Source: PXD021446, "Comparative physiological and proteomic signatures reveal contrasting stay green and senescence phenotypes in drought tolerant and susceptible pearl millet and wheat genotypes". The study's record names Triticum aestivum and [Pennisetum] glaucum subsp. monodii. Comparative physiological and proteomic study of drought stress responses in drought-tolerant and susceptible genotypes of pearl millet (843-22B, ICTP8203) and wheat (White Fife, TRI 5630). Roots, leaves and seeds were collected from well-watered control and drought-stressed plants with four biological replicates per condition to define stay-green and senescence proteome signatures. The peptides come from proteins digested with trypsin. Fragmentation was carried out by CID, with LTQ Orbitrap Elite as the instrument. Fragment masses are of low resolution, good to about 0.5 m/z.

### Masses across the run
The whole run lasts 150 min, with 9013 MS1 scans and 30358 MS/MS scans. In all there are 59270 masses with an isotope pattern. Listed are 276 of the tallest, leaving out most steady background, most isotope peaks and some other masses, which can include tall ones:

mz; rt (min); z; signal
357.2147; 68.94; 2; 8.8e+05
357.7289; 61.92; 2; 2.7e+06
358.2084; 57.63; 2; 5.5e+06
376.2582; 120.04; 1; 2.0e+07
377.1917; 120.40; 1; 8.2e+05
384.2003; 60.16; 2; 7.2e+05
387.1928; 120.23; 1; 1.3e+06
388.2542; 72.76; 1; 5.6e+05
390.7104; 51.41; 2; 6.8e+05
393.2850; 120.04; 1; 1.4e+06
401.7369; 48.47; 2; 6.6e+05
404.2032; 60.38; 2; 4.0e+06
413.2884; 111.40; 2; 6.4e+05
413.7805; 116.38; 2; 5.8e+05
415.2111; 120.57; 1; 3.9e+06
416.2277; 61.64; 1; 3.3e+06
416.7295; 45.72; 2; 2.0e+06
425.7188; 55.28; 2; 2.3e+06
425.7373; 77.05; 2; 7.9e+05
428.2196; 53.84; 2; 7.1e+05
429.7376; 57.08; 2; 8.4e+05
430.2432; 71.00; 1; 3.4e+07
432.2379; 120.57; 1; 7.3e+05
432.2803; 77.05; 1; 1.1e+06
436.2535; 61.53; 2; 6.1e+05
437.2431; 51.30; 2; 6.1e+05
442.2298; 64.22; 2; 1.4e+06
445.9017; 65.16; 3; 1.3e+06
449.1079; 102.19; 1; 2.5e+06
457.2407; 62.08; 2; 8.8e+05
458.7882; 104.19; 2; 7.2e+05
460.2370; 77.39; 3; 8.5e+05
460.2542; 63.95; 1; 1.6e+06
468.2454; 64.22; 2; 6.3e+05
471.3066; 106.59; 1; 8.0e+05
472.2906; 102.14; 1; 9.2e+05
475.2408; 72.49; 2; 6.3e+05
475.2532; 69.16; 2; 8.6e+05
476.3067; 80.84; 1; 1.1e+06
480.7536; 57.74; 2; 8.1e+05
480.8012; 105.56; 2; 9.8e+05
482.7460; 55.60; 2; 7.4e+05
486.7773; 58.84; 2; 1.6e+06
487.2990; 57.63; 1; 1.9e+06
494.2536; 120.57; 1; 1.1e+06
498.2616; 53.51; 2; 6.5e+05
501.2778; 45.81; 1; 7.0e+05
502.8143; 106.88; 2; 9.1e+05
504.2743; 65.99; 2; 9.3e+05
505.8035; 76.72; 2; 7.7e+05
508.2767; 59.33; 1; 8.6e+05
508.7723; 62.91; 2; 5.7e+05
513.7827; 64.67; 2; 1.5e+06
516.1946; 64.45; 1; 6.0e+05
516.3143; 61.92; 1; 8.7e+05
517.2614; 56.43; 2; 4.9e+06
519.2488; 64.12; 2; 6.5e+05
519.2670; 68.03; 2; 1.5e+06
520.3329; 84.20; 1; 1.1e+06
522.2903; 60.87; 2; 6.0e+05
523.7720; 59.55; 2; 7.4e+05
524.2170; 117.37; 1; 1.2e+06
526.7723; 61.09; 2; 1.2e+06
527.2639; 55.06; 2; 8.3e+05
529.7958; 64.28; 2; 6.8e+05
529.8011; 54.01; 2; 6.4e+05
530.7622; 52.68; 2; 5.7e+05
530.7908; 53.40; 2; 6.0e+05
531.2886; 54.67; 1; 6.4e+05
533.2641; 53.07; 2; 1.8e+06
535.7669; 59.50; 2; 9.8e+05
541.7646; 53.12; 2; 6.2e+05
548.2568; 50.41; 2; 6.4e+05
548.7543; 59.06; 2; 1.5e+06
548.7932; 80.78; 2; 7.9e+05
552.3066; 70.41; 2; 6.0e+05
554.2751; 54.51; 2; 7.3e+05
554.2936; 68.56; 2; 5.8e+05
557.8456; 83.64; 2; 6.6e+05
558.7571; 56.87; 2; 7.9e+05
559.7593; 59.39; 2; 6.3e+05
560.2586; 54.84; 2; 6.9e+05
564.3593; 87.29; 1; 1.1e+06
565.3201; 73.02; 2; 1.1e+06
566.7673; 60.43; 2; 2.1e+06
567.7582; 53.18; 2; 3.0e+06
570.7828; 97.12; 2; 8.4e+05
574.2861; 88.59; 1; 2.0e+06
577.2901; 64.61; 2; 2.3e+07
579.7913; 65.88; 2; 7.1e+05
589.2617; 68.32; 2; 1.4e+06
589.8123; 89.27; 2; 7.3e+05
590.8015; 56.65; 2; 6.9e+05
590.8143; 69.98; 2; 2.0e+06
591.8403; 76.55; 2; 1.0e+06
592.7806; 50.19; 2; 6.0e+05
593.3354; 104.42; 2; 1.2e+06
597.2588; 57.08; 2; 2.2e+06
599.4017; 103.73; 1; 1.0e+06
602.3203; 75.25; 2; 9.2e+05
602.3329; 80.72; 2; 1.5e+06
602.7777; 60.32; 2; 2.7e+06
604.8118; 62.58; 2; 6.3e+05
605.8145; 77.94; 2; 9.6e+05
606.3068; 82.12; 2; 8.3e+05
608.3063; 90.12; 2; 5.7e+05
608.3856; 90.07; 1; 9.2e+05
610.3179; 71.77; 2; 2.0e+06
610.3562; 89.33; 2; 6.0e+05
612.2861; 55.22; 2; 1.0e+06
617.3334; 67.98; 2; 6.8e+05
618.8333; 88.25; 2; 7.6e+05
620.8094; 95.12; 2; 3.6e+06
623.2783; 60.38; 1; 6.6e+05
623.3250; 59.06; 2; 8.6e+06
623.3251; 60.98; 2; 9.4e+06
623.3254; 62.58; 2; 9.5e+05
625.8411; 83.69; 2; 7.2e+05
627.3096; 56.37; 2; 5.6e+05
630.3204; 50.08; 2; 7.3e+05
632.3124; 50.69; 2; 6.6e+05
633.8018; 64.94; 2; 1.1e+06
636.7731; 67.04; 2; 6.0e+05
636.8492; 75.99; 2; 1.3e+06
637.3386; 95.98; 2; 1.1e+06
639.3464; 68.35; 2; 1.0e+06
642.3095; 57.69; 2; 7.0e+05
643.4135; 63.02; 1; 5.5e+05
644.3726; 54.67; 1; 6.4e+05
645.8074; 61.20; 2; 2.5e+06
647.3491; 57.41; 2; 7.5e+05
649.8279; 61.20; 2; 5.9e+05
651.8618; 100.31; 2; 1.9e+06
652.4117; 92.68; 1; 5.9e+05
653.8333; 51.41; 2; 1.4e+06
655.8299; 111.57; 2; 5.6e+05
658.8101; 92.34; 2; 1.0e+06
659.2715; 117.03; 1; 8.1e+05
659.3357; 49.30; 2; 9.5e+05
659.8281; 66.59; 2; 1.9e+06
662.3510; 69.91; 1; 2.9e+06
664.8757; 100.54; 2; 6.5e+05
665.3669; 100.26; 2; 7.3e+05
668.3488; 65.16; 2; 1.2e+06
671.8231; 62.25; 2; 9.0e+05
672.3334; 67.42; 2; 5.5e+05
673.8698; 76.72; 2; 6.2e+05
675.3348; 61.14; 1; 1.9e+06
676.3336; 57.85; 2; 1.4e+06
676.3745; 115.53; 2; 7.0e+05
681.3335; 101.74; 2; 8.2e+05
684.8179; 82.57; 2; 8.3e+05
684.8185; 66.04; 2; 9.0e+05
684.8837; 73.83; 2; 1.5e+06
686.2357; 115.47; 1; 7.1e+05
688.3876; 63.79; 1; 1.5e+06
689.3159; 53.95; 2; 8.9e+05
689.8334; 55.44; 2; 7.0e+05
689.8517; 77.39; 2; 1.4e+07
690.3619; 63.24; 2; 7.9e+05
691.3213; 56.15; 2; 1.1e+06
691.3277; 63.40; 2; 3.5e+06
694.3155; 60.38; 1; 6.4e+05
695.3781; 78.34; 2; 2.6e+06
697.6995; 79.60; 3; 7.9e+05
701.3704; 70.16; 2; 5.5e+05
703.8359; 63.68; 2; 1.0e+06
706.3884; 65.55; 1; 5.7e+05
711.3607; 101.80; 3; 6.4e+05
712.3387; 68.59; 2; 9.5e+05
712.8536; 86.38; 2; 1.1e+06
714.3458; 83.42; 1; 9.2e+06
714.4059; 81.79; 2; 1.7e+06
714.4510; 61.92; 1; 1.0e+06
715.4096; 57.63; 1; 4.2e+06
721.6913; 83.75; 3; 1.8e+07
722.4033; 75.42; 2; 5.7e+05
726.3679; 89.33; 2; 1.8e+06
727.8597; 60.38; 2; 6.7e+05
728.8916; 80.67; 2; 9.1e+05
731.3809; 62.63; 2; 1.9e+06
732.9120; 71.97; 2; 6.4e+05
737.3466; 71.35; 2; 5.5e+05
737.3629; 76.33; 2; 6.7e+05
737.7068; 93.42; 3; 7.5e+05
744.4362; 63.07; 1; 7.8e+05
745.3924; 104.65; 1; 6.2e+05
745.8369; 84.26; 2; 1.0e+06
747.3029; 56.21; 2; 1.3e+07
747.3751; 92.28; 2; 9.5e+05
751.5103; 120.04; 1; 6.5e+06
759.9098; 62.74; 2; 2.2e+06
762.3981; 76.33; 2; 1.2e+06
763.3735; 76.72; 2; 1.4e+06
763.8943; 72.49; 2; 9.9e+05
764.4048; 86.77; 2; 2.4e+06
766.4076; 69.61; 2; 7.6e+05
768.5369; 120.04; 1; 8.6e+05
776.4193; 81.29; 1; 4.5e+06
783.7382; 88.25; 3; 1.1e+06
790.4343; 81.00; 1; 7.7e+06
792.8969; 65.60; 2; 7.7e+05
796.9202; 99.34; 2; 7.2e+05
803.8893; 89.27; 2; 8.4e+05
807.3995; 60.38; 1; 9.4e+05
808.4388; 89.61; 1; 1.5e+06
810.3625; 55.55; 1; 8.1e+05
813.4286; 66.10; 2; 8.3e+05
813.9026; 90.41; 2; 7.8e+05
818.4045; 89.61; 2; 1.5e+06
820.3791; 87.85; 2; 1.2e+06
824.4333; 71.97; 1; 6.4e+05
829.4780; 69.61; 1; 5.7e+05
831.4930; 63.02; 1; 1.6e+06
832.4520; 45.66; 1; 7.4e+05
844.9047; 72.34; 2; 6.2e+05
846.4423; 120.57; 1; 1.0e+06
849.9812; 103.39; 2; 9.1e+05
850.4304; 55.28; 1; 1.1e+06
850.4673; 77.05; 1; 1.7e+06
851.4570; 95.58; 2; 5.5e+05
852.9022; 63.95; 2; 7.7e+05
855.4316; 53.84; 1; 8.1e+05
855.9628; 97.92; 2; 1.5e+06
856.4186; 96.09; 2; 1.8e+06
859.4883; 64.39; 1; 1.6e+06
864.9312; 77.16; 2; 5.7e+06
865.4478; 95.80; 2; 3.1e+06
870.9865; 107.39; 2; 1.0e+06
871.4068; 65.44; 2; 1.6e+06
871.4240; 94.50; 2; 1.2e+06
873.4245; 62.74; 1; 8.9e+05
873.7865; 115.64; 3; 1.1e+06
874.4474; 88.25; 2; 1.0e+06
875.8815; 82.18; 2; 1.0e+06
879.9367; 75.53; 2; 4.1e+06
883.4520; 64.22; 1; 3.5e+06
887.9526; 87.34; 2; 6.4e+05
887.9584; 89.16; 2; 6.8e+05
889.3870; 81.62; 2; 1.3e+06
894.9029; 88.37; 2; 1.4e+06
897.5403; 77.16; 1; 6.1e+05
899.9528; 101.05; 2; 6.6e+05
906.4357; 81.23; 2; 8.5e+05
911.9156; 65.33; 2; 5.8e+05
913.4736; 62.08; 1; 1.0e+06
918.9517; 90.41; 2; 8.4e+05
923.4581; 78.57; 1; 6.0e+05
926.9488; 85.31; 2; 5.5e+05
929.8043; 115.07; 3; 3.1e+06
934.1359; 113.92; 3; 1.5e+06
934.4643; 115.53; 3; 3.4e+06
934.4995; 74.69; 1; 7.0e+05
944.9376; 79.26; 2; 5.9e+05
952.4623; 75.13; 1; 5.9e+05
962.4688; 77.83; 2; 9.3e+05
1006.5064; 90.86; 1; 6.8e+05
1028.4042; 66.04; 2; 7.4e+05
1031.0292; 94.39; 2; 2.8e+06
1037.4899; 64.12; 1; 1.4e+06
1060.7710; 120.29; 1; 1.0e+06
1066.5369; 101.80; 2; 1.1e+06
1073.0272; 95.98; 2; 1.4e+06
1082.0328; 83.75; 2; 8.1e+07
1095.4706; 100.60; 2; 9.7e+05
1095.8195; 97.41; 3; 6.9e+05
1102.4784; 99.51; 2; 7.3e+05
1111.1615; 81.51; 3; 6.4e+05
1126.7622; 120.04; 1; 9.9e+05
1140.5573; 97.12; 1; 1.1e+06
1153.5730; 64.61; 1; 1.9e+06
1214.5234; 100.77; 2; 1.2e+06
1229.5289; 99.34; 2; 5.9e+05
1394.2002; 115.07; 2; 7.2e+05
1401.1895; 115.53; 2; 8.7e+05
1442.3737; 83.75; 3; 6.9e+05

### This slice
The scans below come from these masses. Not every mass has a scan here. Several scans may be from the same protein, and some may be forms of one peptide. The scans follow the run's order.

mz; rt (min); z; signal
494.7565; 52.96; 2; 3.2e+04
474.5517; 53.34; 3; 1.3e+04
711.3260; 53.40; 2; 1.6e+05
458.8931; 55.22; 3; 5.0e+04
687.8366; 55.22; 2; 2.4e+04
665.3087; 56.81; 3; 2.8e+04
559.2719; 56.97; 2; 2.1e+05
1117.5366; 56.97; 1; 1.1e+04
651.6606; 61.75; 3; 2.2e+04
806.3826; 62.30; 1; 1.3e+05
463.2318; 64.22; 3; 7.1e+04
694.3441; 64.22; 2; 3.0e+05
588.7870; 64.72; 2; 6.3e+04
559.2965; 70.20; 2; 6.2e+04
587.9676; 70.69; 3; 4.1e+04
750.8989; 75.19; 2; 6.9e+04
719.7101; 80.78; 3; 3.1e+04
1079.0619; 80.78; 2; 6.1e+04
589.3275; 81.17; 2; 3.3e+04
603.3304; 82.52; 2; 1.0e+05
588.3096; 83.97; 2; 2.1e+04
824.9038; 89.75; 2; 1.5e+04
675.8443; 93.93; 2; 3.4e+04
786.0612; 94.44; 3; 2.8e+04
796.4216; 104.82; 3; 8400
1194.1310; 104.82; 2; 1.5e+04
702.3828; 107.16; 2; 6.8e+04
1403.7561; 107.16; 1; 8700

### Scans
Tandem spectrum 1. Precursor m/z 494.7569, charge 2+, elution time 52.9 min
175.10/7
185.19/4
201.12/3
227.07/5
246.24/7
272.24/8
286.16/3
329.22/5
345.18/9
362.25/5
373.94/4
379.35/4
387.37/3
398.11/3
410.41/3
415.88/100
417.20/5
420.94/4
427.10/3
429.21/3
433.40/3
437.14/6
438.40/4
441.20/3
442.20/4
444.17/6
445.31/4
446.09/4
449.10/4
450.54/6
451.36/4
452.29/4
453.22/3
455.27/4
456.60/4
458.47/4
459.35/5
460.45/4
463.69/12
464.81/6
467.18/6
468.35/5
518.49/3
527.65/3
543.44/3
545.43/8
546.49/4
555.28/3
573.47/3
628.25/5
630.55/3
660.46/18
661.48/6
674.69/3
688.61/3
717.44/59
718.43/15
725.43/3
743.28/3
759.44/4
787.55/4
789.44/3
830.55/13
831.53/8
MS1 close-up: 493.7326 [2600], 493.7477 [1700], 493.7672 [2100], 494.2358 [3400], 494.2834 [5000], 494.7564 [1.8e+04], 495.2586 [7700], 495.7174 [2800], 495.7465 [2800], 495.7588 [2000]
First choice: SAIGDEAVAR (confidence 0.99)
Protein: NB-ARC domain-containing protein (CFC21_021040, A0A9R1J6U8, Triticum aestivum)
Interpreted peaks:
ion	m/z
y1	175.10
y2	246.24
b3	272.24
b4	329.22
y3	345.18
y8++	415.88
b5	444.17
b6-H2O	555.28
b6	573.47
y6	660.46
y6 iso1	661.48
y7	717.44
y7 iso1	718.43
b8-H2O	725.43
b8	743.28
y8	830.55
y8 iso1	831.53

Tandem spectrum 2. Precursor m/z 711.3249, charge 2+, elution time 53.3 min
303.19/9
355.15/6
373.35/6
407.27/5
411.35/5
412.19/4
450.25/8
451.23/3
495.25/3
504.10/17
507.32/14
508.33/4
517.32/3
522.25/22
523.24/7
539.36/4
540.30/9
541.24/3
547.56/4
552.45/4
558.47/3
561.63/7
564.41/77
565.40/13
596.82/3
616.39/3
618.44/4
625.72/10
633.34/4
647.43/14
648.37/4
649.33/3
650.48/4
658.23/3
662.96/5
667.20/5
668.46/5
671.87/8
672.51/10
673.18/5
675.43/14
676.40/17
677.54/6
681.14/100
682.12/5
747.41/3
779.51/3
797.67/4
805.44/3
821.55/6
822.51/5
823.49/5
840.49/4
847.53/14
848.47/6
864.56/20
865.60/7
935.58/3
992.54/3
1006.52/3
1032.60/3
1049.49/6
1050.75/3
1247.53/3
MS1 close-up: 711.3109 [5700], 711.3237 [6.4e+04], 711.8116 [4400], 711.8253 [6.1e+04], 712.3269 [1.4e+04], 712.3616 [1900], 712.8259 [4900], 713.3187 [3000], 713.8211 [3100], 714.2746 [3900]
First choice: EGADGQK[+43.0058]EGGFQR (confidence 0.90)
Protein: Major facilitator superfamily (MFS) profile domain-containing protein (CFC21_011771, A0A9R1DNL2, Triticum aestivum)
Interpreted peaks:
ion	m/z
y2	303.19
b4-H2O	355.15
b4	373.35
y3	450.25
y3 iso1	451.23
y4	507.32
y4 iso1	508.33
b6-H2O	540.30
y5	564.41
y5 iso1	565.40
y6-H2O	675.43
y6-NH3	676.40
y6-NH3 iso1	677.54
b8-H2O	840.49
y7-NH3	847.53
y7-NH3 iso1	848.47
y7	864.56
y7 iso1	865.60
y8	992.54
y9-NH3	1032.60
y9	1049.49
b12	1247.53

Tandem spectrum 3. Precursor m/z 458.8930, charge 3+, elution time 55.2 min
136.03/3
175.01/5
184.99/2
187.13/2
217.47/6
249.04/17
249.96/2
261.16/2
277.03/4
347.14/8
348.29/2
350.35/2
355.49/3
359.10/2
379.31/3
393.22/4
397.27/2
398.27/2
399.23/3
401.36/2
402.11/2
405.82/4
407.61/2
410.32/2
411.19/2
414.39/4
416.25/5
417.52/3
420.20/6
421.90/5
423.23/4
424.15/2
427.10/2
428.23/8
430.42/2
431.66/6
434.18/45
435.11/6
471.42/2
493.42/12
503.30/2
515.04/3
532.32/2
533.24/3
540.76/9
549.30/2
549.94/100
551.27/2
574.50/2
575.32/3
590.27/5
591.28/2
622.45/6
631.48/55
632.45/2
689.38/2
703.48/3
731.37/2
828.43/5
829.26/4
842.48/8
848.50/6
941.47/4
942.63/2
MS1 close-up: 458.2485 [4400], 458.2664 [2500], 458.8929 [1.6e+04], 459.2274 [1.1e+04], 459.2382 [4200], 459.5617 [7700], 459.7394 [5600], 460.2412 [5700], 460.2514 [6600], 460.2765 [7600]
First choice: IYLHEEGVSGDR (confidence 0.99)
Protein: Major facilitator superfamily (MFS) profile domain-containing protein (CFC21_011771, A0A9R1DNL2, Triticum aestivum)
Interpreted peaks:
ion	m/z
Y immonium	136.03
y1	175.01
a2	249.04
b2	277.03
y3	347.14
b6++	393.22
y4	434.18
y4 iso1	435.11
b8++	471.42
y9++	493.42
y5	533.24
y10-H2O++	540.76
y10++	549.94
y6	590.27
y6 iso1	591.28
y11++	631.48
b7	842.48
y8	848.50
b8	941.47
b8 iso1	942.63

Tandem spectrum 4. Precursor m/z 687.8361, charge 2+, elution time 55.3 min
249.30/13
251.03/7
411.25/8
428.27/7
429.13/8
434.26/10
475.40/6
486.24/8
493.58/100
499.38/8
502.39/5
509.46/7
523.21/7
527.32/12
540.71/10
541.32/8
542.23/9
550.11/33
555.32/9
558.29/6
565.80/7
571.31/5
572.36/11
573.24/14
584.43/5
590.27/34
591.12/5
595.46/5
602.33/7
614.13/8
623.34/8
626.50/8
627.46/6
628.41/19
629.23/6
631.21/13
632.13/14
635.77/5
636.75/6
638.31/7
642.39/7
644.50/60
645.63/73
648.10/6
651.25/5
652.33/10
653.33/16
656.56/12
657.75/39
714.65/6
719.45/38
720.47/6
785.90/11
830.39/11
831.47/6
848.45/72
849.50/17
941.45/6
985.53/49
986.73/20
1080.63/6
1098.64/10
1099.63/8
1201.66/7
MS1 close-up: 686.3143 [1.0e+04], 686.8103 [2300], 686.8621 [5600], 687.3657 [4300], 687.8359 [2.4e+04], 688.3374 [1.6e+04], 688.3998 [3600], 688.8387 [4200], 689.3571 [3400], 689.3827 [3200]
The same neutral mass as scan 3, at another charge and at about the same time. Recurring here: scan 3's b8, y4, y6, y8, y9++ and y10++.
First choice: IYLHEEGVSGDR (confidence 0.99)
Protein: Major facilitator superfamily (MFS) profile domain-containing protein (CFC21_011771, A0A9R1DNL2, Triticum aestivum)
Interpreted peaks:
ion	m/z
a2	249.30
y4	434.26
y9++	493.58
a4	499.38
b4-H2O	509.46
b4	527.32
y10++	550.11
y6-H2O	572.36
y6-NH3	573.24
y6	590.27
y6 iso1	591.12
a5	628.41
b5-H2O	638.31
b5	656.56
y7	719.45
y7 iso1	720.47
y8-H2O	830.39
y8	848.45
y8 iso1	849.50
b8	941.45
y9	985.53
y9 iso1	986.73
y10-H2O	1080.63
y10	1098.64
y10 iso1	1099.63

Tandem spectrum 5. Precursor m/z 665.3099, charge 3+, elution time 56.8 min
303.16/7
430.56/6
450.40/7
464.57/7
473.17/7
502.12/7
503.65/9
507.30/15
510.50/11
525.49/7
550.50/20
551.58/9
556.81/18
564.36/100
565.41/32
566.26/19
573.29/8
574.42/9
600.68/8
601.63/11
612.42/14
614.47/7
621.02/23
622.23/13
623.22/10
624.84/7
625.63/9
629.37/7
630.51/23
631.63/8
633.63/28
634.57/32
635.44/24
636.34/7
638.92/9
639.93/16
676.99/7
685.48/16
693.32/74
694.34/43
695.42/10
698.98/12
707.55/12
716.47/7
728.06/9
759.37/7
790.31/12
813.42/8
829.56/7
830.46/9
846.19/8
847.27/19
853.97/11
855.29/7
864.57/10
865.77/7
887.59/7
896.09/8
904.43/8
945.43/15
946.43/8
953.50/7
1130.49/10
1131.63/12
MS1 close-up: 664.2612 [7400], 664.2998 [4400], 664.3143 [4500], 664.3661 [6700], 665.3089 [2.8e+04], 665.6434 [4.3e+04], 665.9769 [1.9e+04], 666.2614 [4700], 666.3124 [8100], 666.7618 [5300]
Relative to scan 2, this peptide measures about 572.27 Da heavier. Shared peaks include scan 2's y2, y3, y4, y5 and y7. Shifted by that mass: that scan's b4 to 945.43 (b8 here).
First choice: WTEREGADGQK[+43.0058]EGGFQR (confidence 0.90)
Protein: Major facilitator superfamily (MFS) profile domain-containing protein (CFC21_011771, A0A9R1DNL2, Triticum aestivum)
Interpreted peaks:
ion	m/z
y2	303.16
y3	450.40
b8++	473.17
y4	507.30
y9++	525.49
b10-H2O++	556.81
y5	564.36
y5 iso1	565.41
b4	573.29
y6	693.32
y6 iso1	694.34
b6	759.37
b7-NH3	813.42
b7	830.46
y15++	853.97
y7	864.57
y16++	904.43
b8	945.43
b8 iso1	946.43
b10	1130.49

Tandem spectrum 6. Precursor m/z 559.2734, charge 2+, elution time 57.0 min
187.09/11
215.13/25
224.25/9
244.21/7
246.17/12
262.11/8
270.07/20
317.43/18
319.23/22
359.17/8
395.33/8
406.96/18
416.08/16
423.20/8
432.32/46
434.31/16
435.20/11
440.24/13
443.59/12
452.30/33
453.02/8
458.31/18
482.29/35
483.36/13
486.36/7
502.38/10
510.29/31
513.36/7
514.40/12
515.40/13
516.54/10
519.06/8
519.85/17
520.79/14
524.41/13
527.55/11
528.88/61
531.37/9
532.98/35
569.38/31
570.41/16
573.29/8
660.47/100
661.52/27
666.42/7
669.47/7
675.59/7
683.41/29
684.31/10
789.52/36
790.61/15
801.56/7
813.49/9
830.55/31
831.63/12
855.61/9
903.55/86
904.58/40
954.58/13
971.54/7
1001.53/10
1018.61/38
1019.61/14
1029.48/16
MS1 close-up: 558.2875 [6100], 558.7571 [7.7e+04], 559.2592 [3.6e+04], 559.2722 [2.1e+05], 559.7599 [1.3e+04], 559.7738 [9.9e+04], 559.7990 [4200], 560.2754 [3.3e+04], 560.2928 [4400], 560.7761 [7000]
First choice: VDNEDIDAVK (confidence 0.99)
Protein: Germin-like protein (CFC21_085244, A0A9R1IC38, Triticum aestivum)
Interpreted peaks:
ion	m/z
b2	215.13
y2	246.17
y3	317.43
y7++	395.33
y4	432.32
b4-H2O	440.24
y8++	452.30
b4	458.31
b5	573.29
y6	660.47
y6 iso1	661.52
b6-NH3	669.47
y7	789.52
y7 iso1	790.61
b7	801.56
y8	903.55
y8 iso1	904.58
b9-NH3	954.58
b9	971.54
y9-NH3	1001.53
y9	1018.61
y9 iso1	1019.61

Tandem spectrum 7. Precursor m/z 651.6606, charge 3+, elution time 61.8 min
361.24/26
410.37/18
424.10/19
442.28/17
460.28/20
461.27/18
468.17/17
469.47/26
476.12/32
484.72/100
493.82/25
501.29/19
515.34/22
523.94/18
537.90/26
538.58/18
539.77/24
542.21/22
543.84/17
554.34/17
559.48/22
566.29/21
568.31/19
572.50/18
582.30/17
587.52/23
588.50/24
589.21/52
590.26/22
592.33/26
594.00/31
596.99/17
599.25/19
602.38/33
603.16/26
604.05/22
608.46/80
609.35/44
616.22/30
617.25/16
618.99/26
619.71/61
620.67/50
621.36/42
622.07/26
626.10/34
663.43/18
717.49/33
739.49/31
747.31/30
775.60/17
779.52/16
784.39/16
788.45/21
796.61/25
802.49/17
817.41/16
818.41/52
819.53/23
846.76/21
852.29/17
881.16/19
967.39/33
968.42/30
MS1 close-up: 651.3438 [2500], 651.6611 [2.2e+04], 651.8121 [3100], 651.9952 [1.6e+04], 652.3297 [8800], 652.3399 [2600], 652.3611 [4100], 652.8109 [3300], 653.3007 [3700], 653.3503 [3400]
First choice: ATEHVDVTNPATQEVVSR (confidence 0.85)
Protein: methylmalonate-semialdehyde dehydrogenase (CoA acylating) (LOC123054685, A0A3B6DJC6, Triticum aestivum)
Interpreted peaks:
ion	m/z
y3	361.24
y4-H2O	442.28
y4	460.28
y9++	493.82
b11++	568.31
y5	589.21
y5 iso1	590.26
b12++	618.99
y6	717.49
b14++	747.31
y7	818.41
y7 iso1	819.53
b9	967.39

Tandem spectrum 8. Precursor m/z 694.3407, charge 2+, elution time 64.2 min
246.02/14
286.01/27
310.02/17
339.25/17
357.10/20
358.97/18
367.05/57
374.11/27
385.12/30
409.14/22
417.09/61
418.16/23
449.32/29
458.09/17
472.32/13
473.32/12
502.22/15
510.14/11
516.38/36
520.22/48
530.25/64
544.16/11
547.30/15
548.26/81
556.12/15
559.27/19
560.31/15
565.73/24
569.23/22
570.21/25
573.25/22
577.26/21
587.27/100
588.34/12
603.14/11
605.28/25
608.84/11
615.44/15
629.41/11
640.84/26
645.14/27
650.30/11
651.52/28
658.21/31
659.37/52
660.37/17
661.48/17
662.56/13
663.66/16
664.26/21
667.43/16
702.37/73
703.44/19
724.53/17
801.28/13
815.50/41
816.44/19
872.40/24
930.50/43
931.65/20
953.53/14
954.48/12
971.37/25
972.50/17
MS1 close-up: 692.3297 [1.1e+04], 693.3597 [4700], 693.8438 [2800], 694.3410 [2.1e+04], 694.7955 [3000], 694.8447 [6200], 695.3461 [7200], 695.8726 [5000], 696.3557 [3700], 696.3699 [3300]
Relative to scan 6, the neutral mass is about 270.13 Da heavier. Recurring here: that scan's b4, b5, b7 and b9. Shifted by that mass, divided by the ion's charge: that scan's y2 to 516.38 (y4 here), y4 to 702.37 (y6 here), y6 to 930.50 (y8 here), y7++ to 530.25 (y9++ here).
First choice: VDNEDIDAVK[+43.0058]AR (confidence 0.90)
Protein: Germin-like protein (CFC21_085244, A0A9R1IC38, Triticum aestivum)
Interpreted peaks:
ion	m/z
y2	246.02
y3	417.09
y3 iso1	418.16
b4	458.09
y4	516.38
y9++	530.25
b5-NH3	556.12
b5	573.25
y5 or y10++	587.27
y6	702.37
y6 iso1	703.44
b7	801.28
y7	815.50
y7 iso1	816.44
b8	872.40
y8	930.50
y8 iso1	931.65
b9	971.37
b9 iso1	972.50

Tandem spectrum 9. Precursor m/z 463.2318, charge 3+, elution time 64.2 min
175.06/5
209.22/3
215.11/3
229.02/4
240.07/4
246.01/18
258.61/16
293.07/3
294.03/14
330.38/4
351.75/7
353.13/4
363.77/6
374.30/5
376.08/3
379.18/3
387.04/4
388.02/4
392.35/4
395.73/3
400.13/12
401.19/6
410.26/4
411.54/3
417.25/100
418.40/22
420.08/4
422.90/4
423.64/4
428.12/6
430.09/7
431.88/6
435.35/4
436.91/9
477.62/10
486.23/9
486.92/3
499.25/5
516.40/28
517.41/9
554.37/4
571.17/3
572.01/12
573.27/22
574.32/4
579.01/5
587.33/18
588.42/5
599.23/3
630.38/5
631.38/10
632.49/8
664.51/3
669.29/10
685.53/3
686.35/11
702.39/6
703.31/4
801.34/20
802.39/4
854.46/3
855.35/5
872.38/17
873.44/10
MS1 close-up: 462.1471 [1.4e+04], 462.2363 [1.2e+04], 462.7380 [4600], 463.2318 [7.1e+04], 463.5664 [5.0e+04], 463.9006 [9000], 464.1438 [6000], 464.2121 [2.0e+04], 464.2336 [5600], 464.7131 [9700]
The same neutral mass as scan 8, at another charge and at about the same time. The peaks in common include that scan's b5, b7, b8, y3, y4 and y6.
First choice: VDNEDIDAVK[+43.0058]AR (confidence 0.90)
Protein: Germin-like protein (CFC21_085244, A0A9R1IC38, Triticum aestivum)
Interpreted peaks:
ion	m/z
y1	175.06
b2	215.11
y4++	258.61
y6++	351.75
y3	417.25
y3 iso1	418.40
b8++	436.91
b9++	486.23
y4	516.40
y4 iso1	517.41
b10++	572.01
b5	573.27
b5 iso1	574.32
y5	587.33
y5 iso1	588.42
b6-NH3	669.29
b6	686.35
y6	702.39
b7	801.34
b7 iso1	802.39
b8	872.38
b8 iso1	873.44

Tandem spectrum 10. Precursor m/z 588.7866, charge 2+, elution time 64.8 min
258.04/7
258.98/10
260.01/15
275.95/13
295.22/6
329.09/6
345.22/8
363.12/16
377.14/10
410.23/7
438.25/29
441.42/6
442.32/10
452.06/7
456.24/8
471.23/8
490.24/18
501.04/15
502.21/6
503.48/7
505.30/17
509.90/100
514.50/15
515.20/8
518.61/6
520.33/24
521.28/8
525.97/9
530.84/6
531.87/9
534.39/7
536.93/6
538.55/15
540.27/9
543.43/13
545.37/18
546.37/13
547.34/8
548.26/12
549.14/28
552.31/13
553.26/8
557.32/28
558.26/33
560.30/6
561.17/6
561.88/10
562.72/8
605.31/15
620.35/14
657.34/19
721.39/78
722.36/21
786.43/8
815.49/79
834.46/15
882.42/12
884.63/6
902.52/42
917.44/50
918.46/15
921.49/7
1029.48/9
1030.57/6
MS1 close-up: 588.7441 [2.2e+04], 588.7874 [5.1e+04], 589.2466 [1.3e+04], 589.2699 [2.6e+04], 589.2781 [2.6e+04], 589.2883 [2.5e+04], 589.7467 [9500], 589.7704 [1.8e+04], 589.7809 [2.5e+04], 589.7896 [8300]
First choice: TGPSITDAAMGR (confidence 0.99)
Protein: GRAM domain-containing protein (CFC21_022423, A0A9R1J7T8, Triticum aestivum)
Interpreted peaks:
ion	m/z
y3-H2O	345.22
y3	363.12
b5-H2O	438.25
b5	456.24
y5	505.30
y10++	509.90
y11++	538.55
b6	557.32
y6	620.35
y7	721.39
y7 iso1	722.36
a9	786.43
y8	834.46
a10	917.44
y9	921.49

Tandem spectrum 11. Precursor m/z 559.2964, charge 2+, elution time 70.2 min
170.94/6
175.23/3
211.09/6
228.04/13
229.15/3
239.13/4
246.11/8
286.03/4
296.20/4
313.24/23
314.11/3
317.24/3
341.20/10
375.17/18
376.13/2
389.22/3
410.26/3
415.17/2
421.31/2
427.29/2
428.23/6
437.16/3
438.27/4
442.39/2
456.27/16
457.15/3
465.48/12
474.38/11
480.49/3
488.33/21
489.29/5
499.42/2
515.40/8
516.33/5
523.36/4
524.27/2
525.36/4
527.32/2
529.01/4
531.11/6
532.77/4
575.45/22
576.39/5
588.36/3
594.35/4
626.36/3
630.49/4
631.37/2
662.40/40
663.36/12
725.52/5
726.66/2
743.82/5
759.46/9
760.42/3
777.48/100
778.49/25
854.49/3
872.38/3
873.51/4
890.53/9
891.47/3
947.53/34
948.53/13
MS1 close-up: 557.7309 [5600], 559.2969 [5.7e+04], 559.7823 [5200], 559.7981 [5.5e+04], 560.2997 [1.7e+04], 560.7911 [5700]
First choice: GLGLDSSIEAR (confidence 0.99)
Protein: RuvB-like helicase (CAMPLR22A2D_LOCUS1819, A0A9R1ERC7, Triticum aestivum)
Interpreted peaks:
ion	m/z
y1	175.23
b3	228.04
y2	246.11
a4	313.24
b4	341.20
y3	375.17
y3 iso1	376.13
b5-H2O	438.27
b5	456.27
b5 iso1	457.15
y9-H2O++	465.48
y9++	474.38
y4	488.33
y4 iso1	489.29
b6-H2O	525.36
y5	575.45
y5 iso1	576.39
b7	630.49
y6	662.40
y6 iso1	663.36
b8-H2O	725.52
b8-H2O iso1	726.66
y7-H2O	759.46
y7	777.48
y7 iso1	778.49
b9-H2O	854.49
y8-NH3	873.51
y8	890.53
y8 iso1	891.47
y9	947.53
y9 iso1	948.53

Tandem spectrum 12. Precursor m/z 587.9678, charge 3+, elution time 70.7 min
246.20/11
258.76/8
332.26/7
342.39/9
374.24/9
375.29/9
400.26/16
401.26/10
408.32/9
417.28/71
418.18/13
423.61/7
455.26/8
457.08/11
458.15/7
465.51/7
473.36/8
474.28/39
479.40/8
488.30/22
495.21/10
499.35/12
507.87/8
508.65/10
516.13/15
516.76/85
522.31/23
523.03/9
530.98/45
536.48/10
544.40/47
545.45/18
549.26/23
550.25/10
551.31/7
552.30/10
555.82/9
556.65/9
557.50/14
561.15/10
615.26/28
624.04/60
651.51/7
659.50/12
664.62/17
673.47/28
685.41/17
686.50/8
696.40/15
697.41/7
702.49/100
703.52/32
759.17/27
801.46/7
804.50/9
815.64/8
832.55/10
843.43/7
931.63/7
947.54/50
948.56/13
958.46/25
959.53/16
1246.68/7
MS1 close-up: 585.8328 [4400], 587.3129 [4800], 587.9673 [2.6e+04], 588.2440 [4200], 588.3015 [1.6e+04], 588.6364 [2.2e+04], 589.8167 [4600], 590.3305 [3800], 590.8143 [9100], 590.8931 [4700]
Relative to scan 9, the neutral mass is about 374.21 Da heavier. The peaks in common include scan 9's y3, y4, y4++ and y6. Moved by the same mass, divided by the ion's charge: that scan's b5 to 947.54 (b8 here), b8 to 1246.68 (b11 here), b8++ to 624.04 (b11++ here), b9++ to 673.47 (b12++ here), b10++ to 759.17 (b13++ here).
First choice: AFRVDNEDIDAVK[+43.0058]AR (confidence 0.90)
Protein: Germin-like protein (CFC21_085244, A0A9R1IC38, Triticum aestivum)
Interpreted peaks:
ion	m/z
y2	246.20
y4++	258.76
y3	417.28
y3 iso1	418.18
b4 or b8++	474.28
y4-NH3	499.35
y4	516.76
b11++	624.04
b12-H2O++	664.62
b12++	673.47
y6	702.49
b13++	759.17
y7	815.64
b7	832.55
b8	947.54
b8 iso1	948.56
b11	1246.68

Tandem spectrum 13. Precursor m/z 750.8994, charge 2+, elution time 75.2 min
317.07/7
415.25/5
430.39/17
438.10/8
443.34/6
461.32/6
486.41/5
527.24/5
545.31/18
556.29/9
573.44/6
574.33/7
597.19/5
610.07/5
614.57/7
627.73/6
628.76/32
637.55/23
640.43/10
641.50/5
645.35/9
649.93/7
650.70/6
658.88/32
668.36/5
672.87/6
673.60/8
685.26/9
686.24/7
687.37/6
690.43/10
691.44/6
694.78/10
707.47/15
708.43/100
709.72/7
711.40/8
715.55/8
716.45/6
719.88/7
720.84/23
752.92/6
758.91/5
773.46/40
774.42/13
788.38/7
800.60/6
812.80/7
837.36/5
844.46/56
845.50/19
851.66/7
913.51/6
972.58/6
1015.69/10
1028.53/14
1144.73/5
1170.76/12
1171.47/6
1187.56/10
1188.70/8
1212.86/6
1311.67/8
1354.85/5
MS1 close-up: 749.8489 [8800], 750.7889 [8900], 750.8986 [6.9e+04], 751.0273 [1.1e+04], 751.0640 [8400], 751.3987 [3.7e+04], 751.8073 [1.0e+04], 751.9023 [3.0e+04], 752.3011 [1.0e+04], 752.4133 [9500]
First choice: IAEGDK[+43.0058]ADIDLAVK (confidence 0.50); or [+43.0058]-IAEGDKADIDLAVK (confidence 0.40)
Same sequence; the site is what is uncertain.
Protein: Aldehyde dehydrogenase 1 (LOC123071905, D8L9J1, Triticum aestivum)
Interpreted peaks (top candidate):
ion	m/z
y3	317.07
y4	430.39
b5	486.41
y5	545.31
b12++	628.76
b6-NH3 or y6-H2O	640.43
y12++	658.88
y13++	694.78
b7-NH3	711.40
y7	773.46
y7 iso1	774.42
y8	844.46
y8 iso1	845.50
y9	1015.69
y11-NH3	1170.76
y11	1187.56
y11 iso1	1188.70
b13	1354.85

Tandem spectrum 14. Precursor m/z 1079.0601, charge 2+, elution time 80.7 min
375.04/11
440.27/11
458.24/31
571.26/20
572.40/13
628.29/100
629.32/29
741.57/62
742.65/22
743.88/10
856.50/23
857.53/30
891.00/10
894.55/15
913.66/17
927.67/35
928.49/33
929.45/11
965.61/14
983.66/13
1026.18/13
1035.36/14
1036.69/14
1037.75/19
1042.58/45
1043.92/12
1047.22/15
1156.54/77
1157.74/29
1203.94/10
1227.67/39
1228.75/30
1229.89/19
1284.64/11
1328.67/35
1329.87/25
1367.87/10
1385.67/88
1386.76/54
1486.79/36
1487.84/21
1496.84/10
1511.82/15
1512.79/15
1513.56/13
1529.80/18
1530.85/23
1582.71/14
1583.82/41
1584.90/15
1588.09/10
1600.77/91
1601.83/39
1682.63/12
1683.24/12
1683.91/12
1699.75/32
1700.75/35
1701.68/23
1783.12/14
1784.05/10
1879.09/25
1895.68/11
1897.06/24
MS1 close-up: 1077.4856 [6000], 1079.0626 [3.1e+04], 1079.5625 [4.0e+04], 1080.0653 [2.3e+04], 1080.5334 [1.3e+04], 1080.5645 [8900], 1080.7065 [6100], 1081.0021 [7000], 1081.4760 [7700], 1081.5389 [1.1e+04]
First choice: ASSLVVNTGTANDADLGPVISR (confidence 0.99)
Protein: methylmalonate-semialdehyde dehydrogenase (CoA acylating) (LOC123054685, A0A3B6DJC6, Triticum aestivum)
Interpreted peaks:
ion	m/z
b5-H2O	440.27
b5	458.24
y5	571.26
y6	628.29
y6 iso1	629.32
y7	741.57
y7 iso1	742.65
y8	856.50
y18-H2O++	891.00
y9	927.67
y10	1042.58
y11	1156.54
y11 iso1	1157.74
y12	1227.67
y12 iso1	1228.75
b14-NH3	1284.64
y13	1328.67
y13 iso1	1329.87
y14	1385.67
y14 iso1	1386.76
y15	1486.79
y15 iso1	1487.84
b16-H2O	1511.82
b16-NH3	1512.79
b16	1529.80
y16-H2O	1582.71
y16	1600.77
y16 iso1	1601.83
b18	1683.91
y17	1699.75
y17 iso1	1700.75

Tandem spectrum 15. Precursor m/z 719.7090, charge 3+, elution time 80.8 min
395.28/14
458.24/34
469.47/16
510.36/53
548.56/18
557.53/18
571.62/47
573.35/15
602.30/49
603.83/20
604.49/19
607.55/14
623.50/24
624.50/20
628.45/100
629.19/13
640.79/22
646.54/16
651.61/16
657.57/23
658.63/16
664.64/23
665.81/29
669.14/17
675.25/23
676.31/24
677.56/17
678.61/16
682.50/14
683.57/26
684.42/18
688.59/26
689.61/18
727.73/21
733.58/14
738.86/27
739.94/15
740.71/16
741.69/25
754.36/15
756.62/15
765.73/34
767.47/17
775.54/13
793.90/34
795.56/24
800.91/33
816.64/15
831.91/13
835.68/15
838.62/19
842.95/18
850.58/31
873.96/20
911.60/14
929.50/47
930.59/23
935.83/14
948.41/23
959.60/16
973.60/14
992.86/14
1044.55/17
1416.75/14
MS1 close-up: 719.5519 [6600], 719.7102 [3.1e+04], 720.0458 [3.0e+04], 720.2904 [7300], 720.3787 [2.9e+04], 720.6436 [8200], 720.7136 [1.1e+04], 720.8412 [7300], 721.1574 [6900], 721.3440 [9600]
The same neutral mass as scan 14, in a different charge state and at about the same time. Recurring here: that scan's b5, y5, y6 and y7.
First choice: ASSLVVNTGTANDADLGPVISR (confidence 0.90)
Protein: methylmalonate-semialdehyde dehydrogenase (CoA acylating) (LOC123054685, A0A3B6DJC6, Triticum aestivum)
Interpreted peaks:
ion	m/z
b5	458.24
b6	557.53
y5	571.62
y6	628.45
b14++	651.61
y7	741.69
b16-H2O++	756.62
b16++	765.73
b17++	793.90
y16++	800.91
y8-H2O	838.62
y17++	850.58
b15	1416.75

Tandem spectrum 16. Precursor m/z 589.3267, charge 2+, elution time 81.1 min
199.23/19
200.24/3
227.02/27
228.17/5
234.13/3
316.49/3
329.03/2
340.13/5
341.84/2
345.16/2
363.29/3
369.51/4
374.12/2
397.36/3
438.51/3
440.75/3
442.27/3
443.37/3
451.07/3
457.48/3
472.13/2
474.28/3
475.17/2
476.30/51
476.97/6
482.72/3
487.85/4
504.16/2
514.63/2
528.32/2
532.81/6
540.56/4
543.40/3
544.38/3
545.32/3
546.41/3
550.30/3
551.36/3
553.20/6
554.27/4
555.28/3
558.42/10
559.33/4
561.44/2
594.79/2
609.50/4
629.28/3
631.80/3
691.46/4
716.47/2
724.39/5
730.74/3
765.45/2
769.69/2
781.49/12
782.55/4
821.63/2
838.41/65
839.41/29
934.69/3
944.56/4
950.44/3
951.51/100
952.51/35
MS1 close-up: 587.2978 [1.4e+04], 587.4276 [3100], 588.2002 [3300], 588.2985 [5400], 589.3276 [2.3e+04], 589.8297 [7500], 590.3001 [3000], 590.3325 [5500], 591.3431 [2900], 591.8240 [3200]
First choice: LLIGGDFVESK (confidence 0.99)
Protein: methylmalonate-semialdehyde dehydrogenase (CoA acylating) (LOC123054685, A0A3B6DJC6, Triticum aestivum)
Interpreted peaks:
ion	m/z
a2	199.23
b2	227.02
y2	234.13
y3-H2O	345.16
y3	363.29
b4	397.36
y9++	476.30
b6-H2O	551.36
b7	716.47
y6	724.39
y7	781.49
y7 iso1	782.55
y8	838.41
y8 iso1	839.41
b9	944.56
y9	951.51
y9 iso1	952.51

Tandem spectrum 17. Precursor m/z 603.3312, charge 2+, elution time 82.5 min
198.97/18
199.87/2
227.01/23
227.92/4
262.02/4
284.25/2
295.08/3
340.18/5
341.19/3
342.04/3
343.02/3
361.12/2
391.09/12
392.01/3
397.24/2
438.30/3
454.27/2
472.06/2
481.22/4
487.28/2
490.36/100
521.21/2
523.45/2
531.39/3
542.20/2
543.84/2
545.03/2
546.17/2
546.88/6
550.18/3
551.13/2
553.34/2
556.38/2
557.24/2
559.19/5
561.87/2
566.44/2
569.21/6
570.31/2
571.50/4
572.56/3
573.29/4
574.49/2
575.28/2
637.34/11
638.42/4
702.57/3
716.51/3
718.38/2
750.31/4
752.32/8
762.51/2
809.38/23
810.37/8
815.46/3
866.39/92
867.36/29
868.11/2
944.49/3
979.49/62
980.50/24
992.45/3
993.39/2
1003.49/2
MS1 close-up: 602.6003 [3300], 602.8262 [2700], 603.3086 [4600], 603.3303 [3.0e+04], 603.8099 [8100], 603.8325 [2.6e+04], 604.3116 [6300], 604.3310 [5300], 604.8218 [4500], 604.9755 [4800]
First choice: LLIGGDFVESR (confidence 0.99)
Protein: a variant or close relative of methylmalonate-semialdehyde dehydrogenase (CoA acylating) (LOC123054685, A0A3B6DJC6, Triticum aestivum)
Interpreted peaks:
ion	m/z
b2	227.01
y2	262.02
b3	340.18
y3	391.09
y3 iso1	392.01
b4	397.24
b5	454.27
y4 or y9++	490.36
y10++	546.88
b6	569.21
b6 iso1	570.31
y5	637.34
y5 iso1	638.42
b7	716.51
y6	752.32
y7	809.38
y7 iso1	810.37
b8	815.46
y8	866.39
y8 iso1	867.36
b9	944.49
y9	979.49
y9 iso1	980.50

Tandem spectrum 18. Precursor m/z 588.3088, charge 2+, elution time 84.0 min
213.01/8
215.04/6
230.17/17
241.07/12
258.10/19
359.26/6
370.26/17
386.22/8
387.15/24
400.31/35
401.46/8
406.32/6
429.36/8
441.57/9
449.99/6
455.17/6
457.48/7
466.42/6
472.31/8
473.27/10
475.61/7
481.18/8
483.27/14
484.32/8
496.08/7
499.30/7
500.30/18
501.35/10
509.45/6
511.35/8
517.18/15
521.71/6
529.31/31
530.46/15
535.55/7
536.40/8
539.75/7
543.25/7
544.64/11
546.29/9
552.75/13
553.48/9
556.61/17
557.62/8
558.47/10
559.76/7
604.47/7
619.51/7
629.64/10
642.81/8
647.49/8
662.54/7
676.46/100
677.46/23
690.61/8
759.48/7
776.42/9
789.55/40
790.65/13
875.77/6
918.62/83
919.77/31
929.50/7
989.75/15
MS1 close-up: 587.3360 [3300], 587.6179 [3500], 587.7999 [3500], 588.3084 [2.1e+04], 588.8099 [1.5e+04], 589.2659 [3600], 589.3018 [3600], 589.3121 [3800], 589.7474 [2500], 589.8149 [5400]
First choice: WAELFEPGVK (confidence 0.98)
Protein: Major facilitator superfamily (MFS) profile domain-containing protein (CFC21_011771, A0A9R1DNL2, Triticum aestivum)
Interpreted peaks:
ion	m/z
a2	230.17
b2	258.10
a3	359.26
b3	387.15
y4	400.31
y4 iso1	401.46
a4	472.31
b4	500.30
y5-H2O	511.35
y5	529.31
b5	647.49
y6	676.46
y6 iso1	677.46
b6	776.42
y7	789.55
y7 iso1	790.65
y8	918.62
y8 iso1	919.77
y9	989.75

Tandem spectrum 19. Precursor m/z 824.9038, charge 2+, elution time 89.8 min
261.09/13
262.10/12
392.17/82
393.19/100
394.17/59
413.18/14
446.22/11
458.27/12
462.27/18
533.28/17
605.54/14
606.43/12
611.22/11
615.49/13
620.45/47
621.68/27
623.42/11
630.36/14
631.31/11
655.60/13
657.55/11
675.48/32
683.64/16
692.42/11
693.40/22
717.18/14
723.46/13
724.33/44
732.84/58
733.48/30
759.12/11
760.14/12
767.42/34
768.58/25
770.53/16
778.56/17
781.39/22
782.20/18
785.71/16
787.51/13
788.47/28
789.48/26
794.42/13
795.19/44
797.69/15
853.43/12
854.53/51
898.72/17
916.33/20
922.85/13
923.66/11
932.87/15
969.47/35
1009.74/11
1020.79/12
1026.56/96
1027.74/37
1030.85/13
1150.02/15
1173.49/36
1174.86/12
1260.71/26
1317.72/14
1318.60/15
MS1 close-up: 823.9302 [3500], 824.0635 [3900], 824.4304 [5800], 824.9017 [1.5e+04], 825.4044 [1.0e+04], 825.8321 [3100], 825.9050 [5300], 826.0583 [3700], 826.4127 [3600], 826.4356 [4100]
First choice: LAFGSFGDSFSATSVR (confidence 0.99)
Protein: Tonoplast intrinsic protein (CAMPLR22A2D_LOCUS4139, A0A9R1EWS7, Triticum aestivum)
Interpreted peaks:
ion	m/z
b5-H2O	458.27
y4	462.27
y5	533.28
y6	620.45
b6	623.42
y14++	732.84
y7	767.42
b8	795.19
y8	854.53
y9	969.47
y10	1026.56
y10 iso1	1027.74
y11	1173.49
y12	1260.71
y13	1317.72

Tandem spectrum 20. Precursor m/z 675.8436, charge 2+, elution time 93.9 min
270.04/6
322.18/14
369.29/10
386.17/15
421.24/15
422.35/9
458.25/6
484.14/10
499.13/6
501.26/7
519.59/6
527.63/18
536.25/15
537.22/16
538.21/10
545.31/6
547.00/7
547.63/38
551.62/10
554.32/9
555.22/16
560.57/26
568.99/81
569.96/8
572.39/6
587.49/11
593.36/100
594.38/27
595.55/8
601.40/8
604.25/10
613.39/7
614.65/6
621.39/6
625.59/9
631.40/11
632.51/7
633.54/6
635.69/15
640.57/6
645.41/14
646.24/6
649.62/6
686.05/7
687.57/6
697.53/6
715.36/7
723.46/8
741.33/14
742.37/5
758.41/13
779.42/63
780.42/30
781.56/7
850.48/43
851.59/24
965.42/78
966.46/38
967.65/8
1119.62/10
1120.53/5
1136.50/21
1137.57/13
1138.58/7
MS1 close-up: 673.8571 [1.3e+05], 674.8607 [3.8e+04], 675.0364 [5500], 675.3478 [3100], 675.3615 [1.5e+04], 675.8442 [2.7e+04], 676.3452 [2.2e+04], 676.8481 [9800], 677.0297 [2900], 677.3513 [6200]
First choice: TLK[+43.0058]DAWGDVFR (confidence 0.90)
Protein: methylmalonate-semialdehyde dehydrogenase (CoA acylating) (LOC123054685, A0A3B6DJC6, Triticum aestivum)
Interpreted peaks:
ion	m/z
y2	322.18
b3-NH3	369.29
b3	386.17
y3	421.24
b4-NH3	484.14
b4	501.26
y4	536.25
b5-H2O	554.32
b5-NH3	555.22
y9++	568.99
b5	572.39
y5	593.36
y5 iso1	594.38
y10++	625.59
b6-NH3	741.33
b6-NH3 iso1	742.37
b6	758.41
y6	779.42
y6 iso1	780.42
y7	850.48
y7 iso1	851.59
y8	965.42
y8 iso1	966.46
y9	1136.50
y9 iso1	1137.57

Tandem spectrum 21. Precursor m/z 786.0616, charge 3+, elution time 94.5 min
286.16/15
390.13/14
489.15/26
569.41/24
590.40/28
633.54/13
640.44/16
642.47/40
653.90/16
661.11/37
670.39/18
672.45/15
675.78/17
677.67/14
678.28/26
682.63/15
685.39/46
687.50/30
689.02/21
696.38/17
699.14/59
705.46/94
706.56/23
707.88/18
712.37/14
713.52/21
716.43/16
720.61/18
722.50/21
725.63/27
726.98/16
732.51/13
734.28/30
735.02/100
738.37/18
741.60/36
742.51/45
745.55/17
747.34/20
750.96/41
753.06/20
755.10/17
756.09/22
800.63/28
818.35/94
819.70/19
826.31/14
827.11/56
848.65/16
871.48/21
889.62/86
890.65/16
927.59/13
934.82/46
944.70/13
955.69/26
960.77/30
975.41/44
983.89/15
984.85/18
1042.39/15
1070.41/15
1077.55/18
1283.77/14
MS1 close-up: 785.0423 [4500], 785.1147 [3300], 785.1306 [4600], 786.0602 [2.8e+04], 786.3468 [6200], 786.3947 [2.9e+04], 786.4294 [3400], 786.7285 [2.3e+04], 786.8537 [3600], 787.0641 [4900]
First choice: FADLVDQHVEELAALDTVDAGK (confidence 0.90)
Protein: Aldehyde dehydrogenase 1 (LOC123071905, D8L9J1, Triticum aestivum)
Interpreted peaks:
ion	m/z
y4	390.13
y5	489.15
y6	590.40
b11-H2O++ or a6	633.54
b11++	642.47
y7-H2O	687.50
b12++	699.14
y7	705.46
y7 iso1	706.56
b13-H2O++	725.63
b13++	734.28
y8	818.35
y16++	848.65
y9-H2O	871.48
y9	889.62
y9 iso1	890.65
b17++	934.82
y18++	955.69
y10	960.77
b11	1283.77

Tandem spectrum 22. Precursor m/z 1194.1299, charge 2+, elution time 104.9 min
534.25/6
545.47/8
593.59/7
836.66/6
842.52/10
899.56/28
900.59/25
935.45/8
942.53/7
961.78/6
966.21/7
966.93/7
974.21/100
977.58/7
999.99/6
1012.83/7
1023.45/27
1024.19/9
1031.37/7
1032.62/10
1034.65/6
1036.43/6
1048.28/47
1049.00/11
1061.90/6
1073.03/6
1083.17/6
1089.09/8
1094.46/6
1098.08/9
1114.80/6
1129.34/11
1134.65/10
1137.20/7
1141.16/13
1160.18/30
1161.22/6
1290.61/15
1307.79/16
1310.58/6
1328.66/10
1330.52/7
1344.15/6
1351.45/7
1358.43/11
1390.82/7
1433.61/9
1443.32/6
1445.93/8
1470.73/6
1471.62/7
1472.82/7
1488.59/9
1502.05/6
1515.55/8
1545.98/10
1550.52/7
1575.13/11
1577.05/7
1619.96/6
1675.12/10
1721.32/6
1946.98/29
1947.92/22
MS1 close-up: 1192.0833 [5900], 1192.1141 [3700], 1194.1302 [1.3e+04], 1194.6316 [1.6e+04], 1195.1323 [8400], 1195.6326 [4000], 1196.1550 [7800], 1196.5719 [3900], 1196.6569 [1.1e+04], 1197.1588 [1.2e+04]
First choice: EIVVPQFEDGNFIGPTVLADVK (confidence 0.99)
Protein: methylmalonate-semialdehyde dehydrogenase (CoA acylating) (LOC123054685, A0A3B6DJC6, Triticum aestivum)
Interpreted peaks:
ion	m/z
y5	545.47
y8	842.52
y9	899.56
b8	942.53
y18++	974.21
y10	1012.83
y19++	1023.45
y20++	1073.03
b10	1114.80
y14	1445.93
b13-H2O	1470.73
b13-NH3	1471.62
b13	1488.59
b14	1545.98
y15	1575.13
y18	1946.98
y18 iso1	1947.92

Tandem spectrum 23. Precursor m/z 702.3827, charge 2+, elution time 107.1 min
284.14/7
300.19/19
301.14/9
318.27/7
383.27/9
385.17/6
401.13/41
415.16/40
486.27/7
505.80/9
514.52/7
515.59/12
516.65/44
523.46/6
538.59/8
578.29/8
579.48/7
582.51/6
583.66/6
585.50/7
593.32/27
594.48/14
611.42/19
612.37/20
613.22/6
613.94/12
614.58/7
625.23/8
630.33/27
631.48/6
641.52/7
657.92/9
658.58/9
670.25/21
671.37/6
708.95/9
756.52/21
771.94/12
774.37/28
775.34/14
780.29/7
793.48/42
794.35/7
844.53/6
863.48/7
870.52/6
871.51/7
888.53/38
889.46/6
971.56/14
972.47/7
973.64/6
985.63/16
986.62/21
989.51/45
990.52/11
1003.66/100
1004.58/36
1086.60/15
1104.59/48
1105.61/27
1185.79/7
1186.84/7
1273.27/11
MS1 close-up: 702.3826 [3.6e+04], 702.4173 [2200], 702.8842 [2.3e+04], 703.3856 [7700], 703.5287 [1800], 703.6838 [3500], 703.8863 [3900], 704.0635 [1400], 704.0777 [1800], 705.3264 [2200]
First choice: TVVTPLYNTPWL (confidence 0.99)
Protein: Aldehyde dehydrogenase 1 (LOC123071905, D8L9J1, Triticum aestivum)
Interpreted peaks:
ion	m/z
b3	300.19
y2	318.27
b4-H2O	383.27
b4	401.13
y3	415.16
b6-H2O	593.32
b6	611.42
y5-H2O	612.37
y5	630.33
y5 iso1	631.48
b7-H2O	756.52
b7	774.37
y6	793.48
y6 iso1	794.35
b8-H2O	870.52
b8-NH3	871.51
b8	888.53
b9-H2O	971.56
b9	989.51
b9 iso1	990.52
y8	1003.66
y8 iso1	1004.58
b10	1086.60
y9	1104.59
y9 iso1	1105.61
y10-H2O	1185.79
y10-H2O iso1	1186.84

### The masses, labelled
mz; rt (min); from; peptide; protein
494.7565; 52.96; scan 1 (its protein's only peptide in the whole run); SAIGDEAVAR; NB-ARC domain-containing protein (A0A9R1J6U8) (rests on one peptide)
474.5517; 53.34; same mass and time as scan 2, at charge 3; EGADGQK[+43.0058]EGGFQR; Major facilitator superfamily (MFS) profile domain-containing protein (A0A9R1DNL2)
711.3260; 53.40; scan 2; EGADGQK[+43.0058]EGGFQR; Major facilitator superfamily (MFS) profile domain-containing protein (A0A9R1DNL2)
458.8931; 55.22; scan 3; IYLHEEGVSGDR; Major facilitator superfamily (MFS) profile domain-containing protein (A0A9R1DNL2)
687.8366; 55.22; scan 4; IYLHEEGVSGDR; Major facilitator superfamily (MFS) profile domain-containing protein (A0A9R1DNL2)
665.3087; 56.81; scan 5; WTEREGADGQK[+43.0058]EGGFQR; Major facilitator superfamily (MFS) profile domain-containing protein (A0A9R1DNL2)
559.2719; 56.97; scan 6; VDNEDIDAVK; Germin-like protein (A0A9R1IC38)
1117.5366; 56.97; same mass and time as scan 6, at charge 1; VDNEDIDAVK; Germin-like protein (A0A9R1IC38)
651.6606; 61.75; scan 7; ATEHVDVTNPATQEVVSR; methylmalonate-semialdehyde dehydrogenase (CoA acylating) (A0A3B6DJC6)
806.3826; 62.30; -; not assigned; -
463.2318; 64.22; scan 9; VDNEDIDAVK[+43.0058]AR; Germin-like protein (A0A9R1IC38)
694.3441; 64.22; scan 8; VDNEDIDAVK[+43.0058]AR; Germin-like protein (A0A9R1IC38)
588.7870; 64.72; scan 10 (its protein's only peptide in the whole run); TGPSITDAAMGR; GRAM domain-containing protein (A0A9R1J7T8) (rests on one peptide)
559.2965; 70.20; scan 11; GLGLDSSIEAR; RuvB-like helicase (A0A9R1ERC7)
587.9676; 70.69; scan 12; AFRVDNEDIDAVK[+43.0058]AR; Germin-like protein (A0A9R1IC38)
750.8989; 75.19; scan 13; IAEGDK[+43.0058]ADIDLAVK (site uncertain); Aldehyde dehydrogenase 1 (D8L9J1)
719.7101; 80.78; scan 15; ASSLVVNTGTANDADLGPVISR; methylmalonate-semialdehyde dehydrogenase (CoA acylating) (A0A3B6DJC6)
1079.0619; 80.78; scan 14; ASSLVVNTGTANDADLGPVISR; methylmalonate-semialdehyde dehydrogenase (CoA acylating) (A0A3B6DJC6)
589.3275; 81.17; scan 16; LLIGGDFVESK; methylmalonate-semialdehyde dehydrogenase (CoA acylating) (A0A3B6DJC6)
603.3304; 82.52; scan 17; LLIGGDFVESR; a variant or close relative of methylmalonate-semialdehyde dehydrogenase (CoA acylating) (A0A3B6DJC6)
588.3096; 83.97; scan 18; WAELFEPGVK; Major facilitator superfamily (MFS) profile domain-containing protein (A0A9R1DNL2)
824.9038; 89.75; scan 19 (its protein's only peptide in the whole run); LAFGSFGDSFSATSVR; Tonoplast intrinsic protein (A0A9R1EWS7) (rests on one peptide)
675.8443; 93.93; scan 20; TLK[+43.0058]DAWGDVFR; methylmalonate-semialdehyde dehydrogenase (CoA acylating) (A0A3B6DJC6)
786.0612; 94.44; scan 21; FADLVDQHVEELAALDTVDAGK; Aldehyde dehydrogenase 1 (D8L9J1)
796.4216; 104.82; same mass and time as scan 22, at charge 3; EIVVPQFEDGNFIGPTVLADVK; methylmalonate-semialdehyde dehydrogenase (CoA acylating) (A0A3B6DJC6)
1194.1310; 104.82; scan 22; EIVVPQFEDGNFIGPTVLADVK; methylmalonate-semialdehyde dehydrogenase (CoA acylating) (A0A3B6DJC6)
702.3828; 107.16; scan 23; TVVTPLYNTPWL; Aldehyde dehydrogenase 1 (D8L9J1)
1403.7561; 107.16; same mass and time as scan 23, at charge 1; TVVTPLYNTPWL; Aldehyde dehydrogenase 1 (D8L9J1)

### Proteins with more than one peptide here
- Scans 2, 3, 4, 5 and 18: 4 peptides of Major facilitator superfamily (MFS) profile domain-containing protein (CFC21_011771, A0A9R1DNL2, Triticum aestivum). These scans cover residues 425-453 and 511-520 of its 743 residues.
- Scans 6, 8, 9 and 12: 3 peptides of Germin-like protein (CFC21_085244, A0A9R1IC38, Triticum aestivum). These scans cover residues 200-214 of its 216 residues.
- Scans 7, 14, 15, 16, 17, 20 and 22: 6 peptides of methylmalonate-semialdehyde dehydrogenase (CoA acylating) (LOC123054685, A0A3B6DJC6, Triticum aestivum) or of its close relatives.
- Scans 13, 21 and 23: 3 peptides of Aldehyde dehydrogenase 1 (LOC123071905, D8L9J1, Triticum aestivum). These scans cover residues 51-64, 90-111 and 489-500 of its 500 residues.